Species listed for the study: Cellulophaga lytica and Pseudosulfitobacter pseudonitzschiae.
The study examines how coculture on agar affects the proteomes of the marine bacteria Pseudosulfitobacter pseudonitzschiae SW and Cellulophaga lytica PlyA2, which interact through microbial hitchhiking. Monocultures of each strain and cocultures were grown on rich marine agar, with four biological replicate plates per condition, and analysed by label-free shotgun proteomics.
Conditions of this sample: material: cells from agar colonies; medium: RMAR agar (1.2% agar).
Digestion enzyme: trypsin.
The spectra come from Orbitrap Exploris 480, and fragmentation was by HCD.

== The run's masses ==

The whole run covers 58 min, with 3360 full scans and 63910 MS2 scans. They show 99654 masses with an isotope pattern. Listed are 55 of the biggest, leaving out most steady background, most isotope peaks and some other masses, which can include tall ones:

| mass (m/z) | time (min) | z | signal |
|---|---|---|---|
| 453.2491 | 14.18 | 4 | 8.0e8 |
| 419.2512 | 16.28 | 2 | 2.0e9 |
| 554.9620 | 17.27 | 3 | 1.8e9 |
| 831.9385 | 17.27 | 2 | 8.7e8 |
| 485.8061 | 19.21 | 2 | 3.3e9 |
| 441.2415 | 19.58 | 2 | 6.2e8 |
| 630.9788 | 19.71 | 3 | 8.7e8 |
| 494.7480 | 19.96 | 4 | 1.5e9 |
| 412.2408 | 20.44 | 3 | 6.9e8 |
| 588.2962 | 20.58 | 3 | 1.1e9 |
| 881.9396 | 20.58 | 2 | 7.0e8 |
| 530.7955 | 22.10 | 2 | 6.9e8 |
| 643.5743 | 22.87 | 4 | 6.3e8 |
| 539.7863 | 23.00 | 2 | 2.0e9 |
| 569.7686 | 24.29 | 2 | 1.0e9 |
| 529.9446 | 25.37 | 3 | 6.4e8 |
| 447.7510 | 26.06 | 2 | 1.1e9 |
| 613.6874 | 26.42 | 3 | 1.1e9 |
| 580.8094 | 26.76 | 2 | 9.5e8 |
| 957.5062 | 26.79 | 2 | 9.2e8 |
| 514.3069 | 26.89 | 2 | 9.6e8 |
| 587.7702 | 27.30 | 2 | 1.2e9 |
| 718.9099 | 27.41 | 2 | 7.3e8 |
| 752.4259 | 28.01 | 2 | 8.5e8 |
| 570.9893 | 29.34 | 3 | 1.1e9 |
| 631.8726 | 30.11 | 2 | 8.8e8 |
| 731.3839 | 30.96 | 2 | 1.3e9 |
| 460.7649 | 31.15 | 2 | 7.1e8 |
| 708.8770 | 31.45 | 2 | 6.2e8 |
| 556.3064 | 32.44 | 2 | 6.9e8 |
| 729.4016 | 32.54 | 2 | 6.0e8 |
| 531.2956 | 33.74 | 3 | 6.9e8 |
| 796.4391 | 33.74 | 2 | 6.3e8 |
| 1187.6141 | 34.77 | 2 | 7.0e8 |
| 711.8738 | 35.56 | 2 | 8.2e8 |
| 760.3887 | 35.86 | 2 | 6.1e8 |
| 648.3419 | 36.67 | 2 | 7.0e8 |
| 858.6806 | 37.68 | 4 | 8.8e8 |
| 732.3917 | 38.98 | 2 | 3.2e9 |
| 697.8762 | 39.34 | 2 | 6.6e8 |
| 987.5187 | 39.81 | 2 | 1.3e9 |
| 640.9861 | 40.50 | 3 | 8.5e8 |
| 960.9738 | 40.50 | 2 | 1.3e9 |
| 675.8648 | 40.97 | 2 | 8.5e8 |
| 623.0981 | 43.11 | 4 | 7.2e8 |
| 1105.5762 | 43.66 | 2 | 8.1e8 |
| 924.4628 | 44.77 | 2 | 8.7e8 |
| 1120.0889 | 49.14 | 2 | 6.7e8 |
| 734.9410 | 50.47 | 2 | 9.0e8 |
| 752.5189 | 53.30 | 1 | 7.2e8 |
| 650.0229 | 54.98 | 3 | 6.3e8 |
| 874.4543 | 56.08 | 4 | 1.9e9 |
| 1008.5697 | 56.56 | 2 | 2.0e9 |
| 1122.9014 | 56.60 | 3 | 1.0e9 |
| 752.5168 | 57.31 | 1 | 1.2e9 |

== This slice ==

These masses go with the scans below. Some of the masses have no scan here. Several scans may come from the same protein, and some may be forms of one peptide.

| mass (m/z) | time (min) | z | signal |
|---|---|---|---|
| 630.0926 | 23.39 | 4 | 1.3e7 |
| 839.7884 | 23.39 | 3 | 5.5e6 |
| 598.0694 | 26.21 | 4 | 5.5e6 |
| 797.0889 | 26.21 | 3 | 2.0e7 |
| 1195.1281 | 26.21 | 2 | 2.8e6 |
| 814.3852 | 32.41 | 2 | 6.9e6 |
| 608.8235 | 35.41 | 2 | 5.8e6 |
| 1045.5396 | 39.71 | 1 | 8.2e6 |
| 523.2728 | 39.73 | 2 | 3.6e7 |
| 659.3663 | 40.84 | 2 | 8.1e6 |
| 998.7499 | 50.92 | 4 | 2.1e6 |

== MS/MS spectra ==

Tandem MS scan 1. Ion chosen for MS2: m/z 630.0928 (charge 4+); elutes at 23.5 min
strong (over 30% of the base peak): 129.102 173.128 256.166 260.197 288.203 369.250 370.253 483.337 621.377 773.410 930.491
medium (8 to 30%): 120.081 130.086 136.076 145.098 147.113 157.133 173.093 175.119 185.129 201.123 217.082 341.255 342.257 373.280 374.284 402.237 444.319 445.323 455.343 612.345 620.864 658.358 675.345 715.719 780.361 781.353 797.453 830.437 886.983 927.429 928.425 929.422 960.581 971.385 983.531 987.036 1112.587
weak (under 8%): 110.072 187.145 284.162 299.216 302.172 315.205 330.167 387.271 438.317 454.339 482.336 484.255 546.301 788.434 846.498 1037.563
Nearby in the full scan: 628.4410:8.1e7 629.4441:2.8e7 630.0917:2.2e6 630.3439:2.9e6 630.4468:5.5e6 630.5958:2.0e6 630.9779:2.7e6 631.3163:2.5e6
Identified fragments: 147.113: y1 +K; 546.301: y5; 675.345: y6 +E; 788.434: y7 +I; 773.410: y14^2; 830.437: y15^2 +N; 886.983: y16^2 +I; 930.491: y17^2 +S; 987.036: y18^2 +L; 658.358: y18^3; 1037.563: y19^2 +T; 715.719: y20^3 +A; 201.123: b2 +SL; 302.172: b3 +T; 129.102: y1-18; 130.086: y1-17; 284.162: b3-18; 173.128: a2; 110.072: imm H
Best candidate: SLTAATLSINPVHHTSVIEEGGRK - 99%
Source protein: Peptidase S41 (Celly_0152, F0RGG2)

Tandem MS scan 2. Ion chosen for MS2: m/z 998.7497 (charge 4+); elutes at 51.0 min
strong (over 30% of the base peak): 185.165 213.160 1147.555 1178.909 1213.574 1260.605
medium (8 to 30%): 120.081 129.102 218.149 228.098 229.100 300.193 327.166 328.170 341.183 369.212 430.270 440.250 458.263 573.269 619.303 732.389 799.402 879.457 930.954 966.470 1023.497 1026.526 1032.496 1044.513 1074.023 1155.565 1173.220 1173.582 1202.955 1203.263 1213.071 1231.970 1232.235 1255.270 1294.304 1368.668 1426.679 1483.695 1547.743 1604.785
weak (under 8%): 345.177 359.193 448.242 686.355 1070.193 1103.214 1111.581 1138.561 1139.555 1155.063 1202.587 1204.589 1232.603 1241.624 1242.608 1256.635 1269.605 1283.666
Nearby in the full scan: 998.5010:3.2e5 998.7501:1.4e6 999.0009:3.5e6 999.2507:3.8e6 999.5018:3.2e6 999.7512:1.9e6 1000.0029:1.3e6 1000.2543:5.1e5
Identified fragments: 218.149: y2 +AK; 448.242: y4 +TE; 619.303: y6 +GN; 732.389: y7 +L; 879.457: y8 +F; 1026.526: y9 +F; 1155.565: y10 +E; 1283.666: y11 +K; 930.954: y16^2; 966.470: y17^2 +A; 1023.497: y18^2 +N; 1074.023: y19^2 +T; 1147.555: y20^2 +F; 1213.071: y21^2 +M; 1269.605: y22^2 +L; 1368.668: y24^2 +PT; 1483.695: y26^2 +DD; 1547.743: y27^2 +K; 1178.909: y31^3; 1202.587: y32^3 +A; 1260.605: y34^3 +SS; 213.160: b2 +IV; 300.193: b3 +S; 458.263: b5 +SA; 686.355: b7 +PM; 1256.635: b12; 129.102: y1-18; 1138.561: y10-17; 369.212: b4-18; 440.250: b5-18; 185.165: a2; 430.270: a5; 229.100: int. PM; 328.170: int. PMV; 345.177: int. VSSA; 120.081: imm F; 1139.555: y10-17+i; 1213.574: y21^2+i
Best candidate: IVSSAPMVIKDDPTLMFTNAGMNQFKEFFLGNTEAK - 99%
Source protein: Alanine--tRNA ligase (alaS, F0RBR1)

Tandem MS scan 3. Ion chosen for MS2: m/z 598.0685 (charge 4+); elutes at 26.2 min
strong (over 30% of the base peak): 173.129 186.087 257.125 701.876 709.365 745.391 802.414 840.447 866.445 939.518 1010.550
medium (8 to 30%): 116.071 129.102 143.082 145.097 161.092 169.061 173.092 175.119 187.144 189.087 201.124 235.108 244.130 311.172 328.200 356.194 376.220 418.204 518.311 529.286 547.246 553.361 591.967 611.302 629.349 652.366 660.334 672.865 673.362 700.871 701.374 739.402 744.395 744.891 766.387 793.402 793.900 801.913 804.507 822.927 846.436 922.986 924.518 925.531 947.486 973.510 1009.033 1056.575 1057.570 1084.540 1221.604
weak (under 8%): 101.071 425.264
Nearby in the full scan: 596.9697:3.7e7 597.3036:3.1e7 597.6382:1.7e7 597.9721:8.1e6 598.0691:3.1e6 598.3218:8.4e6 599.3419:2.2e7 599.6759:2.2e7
Against scan 1, this peptide measures about 128.10 Da lighter. Shared peaks include scan 1's b2. Shifted by that mass, divided by the ion's charge: that scan's y5 to 418.204 (y4 here), y6 to 547.246 (y5 here), y7 to 660.334 (y6 here), y14^2 to 709.365 (y13^2 here), y15^2 to 766.387 (y14^2 here).
Identified fragments: 175.119: y1 +R; 418.204: y4 +EGG; 547.246: y5 +E; 660.334: y6 +I; 846.436: y8 +SV; 947.486: y9 +T; 1084.540: y10 +H; 1221.604: y11 +H; 611.302: y11^2; 709.365: y13^2 +PV; 766.387: y14^2 +N; 822.927: y15^2 +I; 866.445: y16^2 +S; 922.986: y17^2 +L; 973.510: y18^2 +T; 1009.033: y19^2 +A; 201.124: b2 +SL; 173.129: a2; 244.130: int. TAA; 311.172: int. NPV
Best candidate: SLTAATLSINPVHHTSVIEEGGR - 99%
Source protein: Peptidase S41 (Celly_0152, F0RGG2)

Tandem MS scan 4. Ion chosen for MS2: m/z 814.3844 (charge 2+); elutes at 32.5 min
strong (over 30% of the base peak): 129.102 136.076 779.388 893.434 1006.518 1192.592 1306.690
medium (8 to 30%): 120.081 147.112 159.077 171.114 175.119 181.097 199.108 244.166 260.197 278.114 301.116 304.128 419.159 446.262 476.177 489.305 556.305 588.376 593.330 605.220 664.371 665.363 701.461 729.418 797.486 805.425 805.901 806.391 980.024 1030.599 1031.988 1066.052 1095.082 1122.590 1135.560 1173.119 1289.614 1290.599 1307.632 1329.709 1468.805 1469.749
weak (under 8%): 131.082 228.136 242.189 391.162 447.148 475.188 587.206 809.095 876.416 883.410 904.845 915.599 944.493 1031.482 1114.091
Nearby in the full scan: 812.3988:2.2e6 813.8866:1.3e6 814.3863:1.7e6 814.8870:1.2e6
Identified fragments: 147.112: y1 +K; 260.197: y2 +L; 446.262: y4 +GE; 593.330: y5 +F; 664.371: y6 +A; 779.388: y7 +D; 893.434: y8 +N; 1006.518: y9 +L; 1135.560: y10 +E; 1192.592: y11 +G; 159.077: b2 +GT; 129.102: y1-18; 242.189: y2-18; 876.416: y8-17; 1289.614: y12-17; 304.128: b3-18; 419.159: b4-17; 475.188: b5-18; 476.177: b5-17; 605.220: b6-17; 131.082: a2; 228.136: int. LN; 278.114: int. YN; 301.116: int. NGE; 391.162: int. DAFG; 120.081: imm F; 136.076: imm Y
Best candidate: GTYNGELNDAFGELK - 99%
Source protein: Peptidase S41 (Celly_0152, F0RGG2)

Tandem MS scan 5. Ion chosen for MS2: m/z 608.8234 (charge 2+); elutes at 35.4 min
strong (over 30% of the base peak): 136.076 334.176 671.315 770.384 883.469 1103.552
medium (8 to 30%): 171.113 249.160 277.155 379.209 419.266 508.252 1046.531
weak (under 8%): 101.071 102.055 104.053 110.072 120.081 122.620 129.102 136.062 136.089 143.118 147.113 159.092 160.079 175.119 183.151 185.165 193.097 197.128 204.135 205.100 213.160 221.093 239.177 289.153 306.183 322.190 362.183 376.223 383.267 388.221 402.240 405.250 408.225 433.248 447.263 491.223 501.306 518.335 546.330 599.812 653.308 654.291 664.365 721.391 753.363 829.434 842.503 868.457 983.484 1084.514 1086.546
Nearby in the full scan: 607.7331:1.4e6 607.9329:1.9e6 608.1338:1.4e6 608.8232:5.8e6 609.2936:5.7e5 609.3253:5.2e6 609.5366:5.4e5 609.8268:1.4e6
Identified fragments: 175.119: y1 +R; 322.190: y2 +F; 379.209: y3 +G; 508.252: y4 +E; 671.315: y5 +Y; 770.384: y6 +V; 883.469: y7 +L; 1046.531: y8 +Y; 1103.552: y9 +G; 171.113: b2 +IG; 334.176: b3 +Y; 447.263: b4 +L; 546.330: b5 +V; 362.183: y3-17; 491.223: y4-17; 653.308: y5-18; 654.291: y5-17; 753.363: y6-17; 143.118: a2; 306.183: a3; 419.266: a4; 518.335: a5; 599.812: precursor-18^2; 185.165: int. LV-28; 193.097: int. GY-28; 213.160: int. LV; 221.093: int. GY; 249.160: int. YL-28; 277.155: int. YL; 376.223: int. YLV; 433.248: int. GYLV; 102.055: imm E; 120.081: imm F; 136.076: imm Y
Best candidate: IGYLVYEGFR - 99%
Source protein: Peptidase S41 (Celly_0152, F0RGG2)

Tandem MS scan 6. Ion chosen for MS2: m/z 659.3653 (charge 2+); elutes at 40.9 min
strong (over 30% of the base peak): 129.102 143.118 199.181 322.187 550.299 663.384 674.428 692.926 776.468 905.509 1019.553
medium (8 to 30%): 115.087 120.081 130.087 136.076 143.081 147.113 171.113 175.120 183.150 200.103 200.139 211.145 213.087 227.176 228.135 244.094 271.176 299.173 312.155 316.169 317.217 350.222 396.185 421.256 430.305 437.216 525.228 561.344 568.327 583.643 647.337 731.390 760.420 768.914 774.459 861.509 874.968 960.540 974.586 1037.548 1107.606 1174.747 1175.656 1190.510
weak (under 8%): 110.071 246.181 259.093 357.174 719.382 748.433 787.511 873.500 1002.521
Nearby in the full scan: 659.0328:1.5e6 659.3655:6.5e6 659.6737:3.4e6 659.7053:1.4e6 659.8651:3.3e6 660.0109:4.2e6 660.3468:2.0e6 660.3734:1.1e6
Identified fragments: 175.120: y1 +R; 322.187: y2 +F; 437.216: y3 +D; 550.299: y4 +L; 663.384: y5 +I; 776.468: y6 +L; 905.509: y7 +E; 1019.553: y8 +N; 143.081: b2 +AA; 200.103: b3 +G; 299.173: b4 +V; 1002.521: y8-17; 396.185: b5-17; 525.228: b6-17; 115.087: a2; 271.176: a4; 199.181: int. LI-28; 227.176: int. LI; 228.135: int. AGV; 244.094: int. NE; 120.081: imm F
Best candidate: AAGVNELILDFR - 99%
Source protein: Peptidase S41 (Celly_0152, F0RGG2)
Likely also present: VIHAFYNDDDILMLAVK (3+), giving 147.113: y1; 246.181: y2; 317.217: y3; 350.222: b3; 421.256: b4; 430.305: y4; 561.344: y5; 568.327: b5; 674.428: y6; 731.390: b6; 787.511: y7; 1190.510: b10

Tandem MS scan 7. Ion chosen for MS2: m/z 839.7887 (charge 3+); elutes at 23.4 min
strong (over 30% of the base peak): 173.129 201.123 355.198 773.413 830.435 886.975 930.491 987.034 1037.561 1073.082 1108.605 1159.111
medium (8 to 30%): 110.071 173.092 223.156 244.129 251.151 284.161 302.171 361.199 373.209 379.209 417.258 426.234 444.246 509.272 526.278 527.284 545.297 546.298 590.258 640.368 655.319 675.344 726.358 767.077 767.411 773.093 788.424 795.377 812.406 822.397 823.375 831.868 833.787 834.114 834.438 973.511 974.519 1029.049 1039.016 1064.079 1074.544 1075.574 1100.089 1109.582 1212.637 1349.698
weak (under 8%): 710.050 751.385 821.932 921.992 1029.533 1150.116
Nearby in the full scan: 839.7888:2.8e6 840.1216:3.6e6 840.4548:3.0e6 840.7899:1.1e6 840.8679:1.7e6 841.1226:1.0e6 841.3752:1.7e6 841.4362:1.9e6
Same neutral mass as scan 1, in a different charge state and at about the same time. Shared peaks include that scan's y6, y7, y14^2, y15^2, y16^2, y17^2, y18^2 and y19^2.
Identified fragments: 417.258: y4; 546.298: y5 +E; 675.344: y6 +E; 788.424: y7 +I; 974.519: y9 +SV; 1075.574: y10 +T; 1212.637: y11 +H; 1349.698: y12 +H; 773.413: y14^2 +PV; 830.435: y15^2 +N; 886.975: y16^2 +I; 930.491: y17^2 +S; 987.034: y18^2 +L; 1037.561: y19^2 +T; 1073.082: y20^2 +A; 1108.605: y21^2 +A; 1159.111: y22^2 +T; 201.123: b2 +SL; 302.171: b3 +T; 373.209: b4 +A; 444.246: b5 +A; 545.297: b6 +T; 1029.049: y19-17^2; 1064.079: y20-18^2; 1100.089: y21-17^2; 1150.116: y22-18^2; 284.161: b3-18; 355.198: b4-18; 426.234: b5-18; 527.284: b6-18; 640.368: b7-18; 173.129: a2; 833.787: precursor-18^3; 834.114: precursor-17^3; 173.092: int. TA; 244.129: int. TAA; 110.071: imm H
Best candidate: SLTAATLSINPVHHTSVIEEGGRK - 99%
Source protein: Peptidase S41 (Celly_0152, F0RGG2)

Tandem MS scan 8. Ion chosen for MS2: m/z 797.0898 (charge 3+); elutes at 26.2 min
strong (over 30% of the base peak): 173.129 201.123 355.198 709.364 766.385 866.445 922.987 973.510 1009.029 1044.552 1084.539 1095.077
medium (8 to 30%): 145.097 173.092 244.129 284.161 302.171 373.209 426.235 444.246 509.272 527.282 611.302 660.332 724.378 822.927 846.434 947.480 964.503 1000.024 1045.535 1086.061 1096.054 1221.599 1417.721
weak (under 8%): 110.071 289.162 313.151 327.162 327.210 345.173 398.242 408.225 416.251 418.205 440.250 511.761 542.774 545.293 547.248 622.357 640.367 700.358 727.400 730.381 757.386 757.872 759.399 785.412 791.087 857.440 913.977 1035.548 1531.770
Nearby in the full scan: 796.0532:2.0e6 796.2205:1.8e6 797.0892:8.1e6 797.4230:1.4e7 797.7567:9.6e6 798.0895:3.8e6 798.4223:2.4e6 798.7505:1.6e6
The same neutral mass as scan 3, in a different charge state and at about the same time. Recurring here: that scan's y11^2, y13^2, y14^2, y15^2, y16^2, y17^2, y18^2 and y19^2.
Identified fragments: 289.162: y3 +GGR; 418.205: y4 +E; 547.248: y5 +E; 660.332: y6 +I; 759.399: y7 +V; 846.434: y8 +S; 947.480: y9 +T; 1084.539: y10 +H; 542.774: y10^2; 1221.599: y11 +H; 611.302: y11^2; 1417.721: y13 +PV; 709.364: y13^2; 1531.770: y14 +N; 766.385: y14^2; 822.927: y15^2 +I; 866.445: y16^2 +S; 922.987: y17^2 +L; 973.510: y18^2 +T; 1009.029: y19^2 +A; 1044.552: y20^2 +A; 1095.077: y21^2 +T; 730.381: y21^3; 201.123: b2 +SL; 302.171: b3 +T; 373.209: b4 +A; 444.246: b5 +A; 545.293: b6 +T; 700.358: y13-18^2; 757.386: y14-18^2; 757.872: y14-17^2; 857.440: y16-18^2; 913.977: y17-18^2; 964.503: y18-18^2; 1000.024: y19-18^2; 1035.548: y20-18^2; 1086.061: y21-18^2; 284.161: b3-18; 355.198: b4-18; 426.235: b5-18; 527.282: b6-18; 640.367: b7-18; 727.400: b8-18; 173.129: a2; 416.251: a5; 791.087: precursor-18^3; 145.097: int. TA-28; 173.092: int. TA; 244.129: int. TAA; 110.071: imm H
Best candidate: SLTAATLSINPVHHTSVIEEGGR - 99%
Source protein: Peptidase S41 (Celly_0152, F0RGG2)

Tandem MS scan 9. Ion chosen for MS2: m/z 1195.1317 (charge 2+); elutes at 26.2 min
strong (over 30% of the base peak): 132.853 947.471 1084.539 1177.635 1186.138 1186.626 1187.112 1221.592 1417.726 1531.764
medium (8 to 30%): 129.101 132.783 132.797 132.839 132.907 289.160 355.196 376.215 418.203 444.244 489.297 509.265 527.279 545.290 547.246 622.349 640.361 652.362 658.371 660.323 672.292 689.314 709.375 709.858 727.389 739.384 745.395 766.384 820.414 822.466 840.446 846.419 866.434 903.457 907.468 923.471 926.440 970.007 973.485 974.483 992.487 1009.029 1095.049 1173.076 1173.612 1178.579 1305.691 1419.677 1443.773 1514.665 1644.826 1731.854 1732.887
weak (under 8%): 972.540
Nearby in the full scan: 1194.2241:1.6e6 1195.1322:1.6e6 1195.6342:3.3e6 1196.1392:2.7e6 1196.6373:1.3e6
Same neutral mass as scan 8, at another charge and at about the same time. Recurring here: scan 8's y10, y11, y13, y13^2, y14, y14^2, y16^2 and y19^2.
Identified fragments: 289.160: y3 +GGR; 418.203: y4 +E; 547.246: y5 +E; 660.323: y6 +I; 846.419: y8 +SV; 947.471: y9 +T; 1084.539: y10 +H; 1221.592: y11 +H; 1417.726: y13 +PV; 709.375: y13^2; 1531.764: y14 +N; 766.384: y14^2; 1644.826: y15 +I; 1731.854: y16 +S; 866.434: y16^2; 973.485: y18^2 +TL; 1009.029: y19^2 +A; 1095.049: y21^2 +TA; 444.244: b5; 545.290: b6 +T; 658.371: b7 +L; 745.395: b8 +S; 972.540: b10 +IN; 1305.691: b13 +PVH; 355.196: b4-18; 527.279: b6-18; 640.361: b7-18; 727.389: b8-18; 1186.138: precursor-18^2; 1186.626: precursor-17^2
Best candidate: SLTAATLSINPVHHTSVIEEGGR - 99%
Source protein: Peptidase S41 (Celly_0152, F0RGG2)

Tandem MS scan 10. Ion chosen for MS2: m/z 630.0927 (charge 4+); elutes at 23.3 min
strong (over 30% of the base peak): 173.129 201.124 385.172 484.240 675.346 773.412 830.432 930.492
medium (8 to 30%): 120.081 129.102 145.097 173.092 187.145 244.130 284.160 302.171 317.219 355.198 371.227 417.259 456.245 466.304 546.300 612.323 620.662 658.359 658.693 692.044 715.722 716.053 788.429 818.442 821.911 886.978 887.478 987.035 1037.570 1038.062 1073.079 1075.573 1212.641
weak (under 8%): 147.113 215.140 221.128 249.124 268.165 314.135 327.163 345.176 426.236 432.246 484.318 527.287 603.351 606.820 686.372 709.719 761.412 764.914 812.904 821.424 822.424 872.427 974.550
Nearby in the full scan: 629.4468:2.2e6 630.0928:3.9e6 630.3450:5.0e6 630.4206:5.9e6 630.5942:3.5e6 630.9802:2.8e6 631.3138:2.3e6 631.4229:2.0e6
Same precursor as scan 1 and at about the same time. The peaks in common include scan 1's y14^2, y15^2, y16^2, y17^2, y18^2, y18^3, y19^2 and y20^3.
Identified fragments: 147.113: y1 +K; 417.259: y4 +GGR; 546.300: y5 +E; 675.346: y6 +E; 788.429: y7 +I; 1075.573: y10 +TSV; 1212.641: y11 +H; 606.820: y11^2; 773.412: y14^2 +PVH; 830.432: y15^2 +N; 886.978: y16^2 +I; 930.492: y17^2 +S; 620.662: y17^3; 987.035: y18^2 +L; 658.359: y18^3; 1037.570: y19^2 +T; 692.044: y19^3; 1073.079: y20^2 +A; 715.722: y20^3; 201.124: b2 +SL; 302.171: b3 +T; 129.102: y1-18; 821.424: y15-18^2; 821.911: y15-17^2; 284.160: b3-18; 355.198: b4-18; 426.236: b5-18; 527.287: b6-18; 173.129: a2; 145.097: int. TA-28; 173.092: int. TA; 187.145: int. LT-28; 215.140: int. LT; 244.130: int. TAA; 345.176: int. TAAT; 658.693: y18^3+i; 716.053: y20^3+i; 887.478: y16^2+i
Best candidate: SLTAATLSINPVHHTSVIEEGGRK - 99%
Source protein: Peptidase S41 (Celly_0152, F0RGG2)

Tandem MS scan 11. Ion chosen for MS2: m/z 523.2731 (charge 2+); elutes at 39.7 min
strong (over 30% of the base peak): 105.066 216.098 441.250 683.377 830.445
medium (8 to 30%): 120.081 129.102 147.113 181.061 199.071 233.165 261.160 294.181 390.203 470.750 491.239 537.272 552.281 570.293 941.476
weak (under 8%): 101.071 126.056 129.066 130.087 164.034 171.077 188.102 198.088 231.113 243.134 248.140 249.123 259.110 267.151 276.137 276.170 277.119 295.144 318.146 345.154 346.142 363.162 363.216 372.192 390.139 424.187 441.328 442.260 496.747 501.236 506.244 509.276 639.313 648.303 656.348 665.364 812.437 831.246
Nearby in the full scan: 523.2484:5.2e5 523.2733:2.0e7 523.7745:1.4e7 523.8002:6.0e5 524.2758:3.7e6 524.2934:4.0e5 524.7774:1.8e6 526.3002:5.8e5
Identified fragments: 147.113: y1 +K; 294.181: y2 +F; 441.250: y3 +F; 570.293: y4 +E; 683.377: y5 +L; 830.445: y6 +F; 216.098: b2 +SQ; 129.102: y1-18; 130.087: y1-17; 276.170: y2-18; 552.281: y4-18; 665.364: y5-18; 812.437: y6-18; 941.476: y7-17; 470.750: y7-18^2; 198.088: b2-18; 199.071: b2-17; 345.154: b3-18; 346.142: b3-17; 188.102: a2; 233.165: int. FL-28; 243.134: int. LE; 249.123: int. EF-28; 259.110: int. EF-18; 261.160: int. FL; 267.151: int. FF-28; 277.119: int. EF; 295.144: int. FF; 372.192: int. FLE-18; 390.203: int. FLE; 424.187: int. EFF; 537.272: int. FLEF; 101.071: imm Q; 120.081: imm F
Best candidate: SQFLEFFK - 99%
Source protein: Alanine--tRNA ligase (alaS, F0RBR1)

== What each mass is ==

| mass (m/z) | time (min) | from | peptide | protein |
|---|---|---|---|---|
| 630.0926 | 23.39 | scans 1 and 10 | SLTAATLSINPVHHTSVIEEGGRK | Peptidase S41 (F0RGG2) |
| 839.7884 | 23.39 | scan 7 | SLTAATLSINPVHHTSVIEEGGRK | Peptidase S41 (F0RGG2) |
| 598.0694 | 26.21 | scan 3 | SLTAATLSINPVHHTSVIEEGGR | Peptidase S41 (F0RGG2) |
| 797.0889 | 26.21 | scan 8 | SLTAATLSINPVHHTSVIEEGGR | Peptidase S41 (F0RGG2) |
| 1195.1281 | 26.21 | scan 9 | SLTAATLSINPVHHTSVIEEGGR | Peptidase S41 (F0RGG2) |
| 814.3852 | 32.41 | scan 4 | GTYNGELNDAFGELK | Peptidase S41 (F0RGG2) |
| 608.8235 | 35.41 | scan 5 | IGYLVYEGFR | Peptidase S41 (F0RGG2) |
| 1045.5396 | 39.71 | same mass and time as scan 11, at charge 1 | SQFLEFFK | alaS |
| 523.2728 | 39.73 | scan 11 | SQFLEFFK | alaS |
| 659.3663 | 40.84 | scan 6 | AAGVNELILDFR | Peptidase S41 (F0RGG2) |
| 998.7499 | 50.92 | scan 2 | IVSSAPMVIKDDPTLMFTNAGMNQFKEFFLGNTEAK | alaS |

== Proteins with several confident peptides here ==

- Scans 1, 3, 4, 5, 6, 7, 8, 9 and 10: 5 peptides of Peptidase S41 (Celly_0152, F0RGG2). These scans cover residues 202-262 of its 507 residues.
- Scans 2 and 11: 2 peptides of Alanine--tRNA ligase (alaS, F0RBR1). These scans cover residues 8-15 and 21-56 of its 871 residues.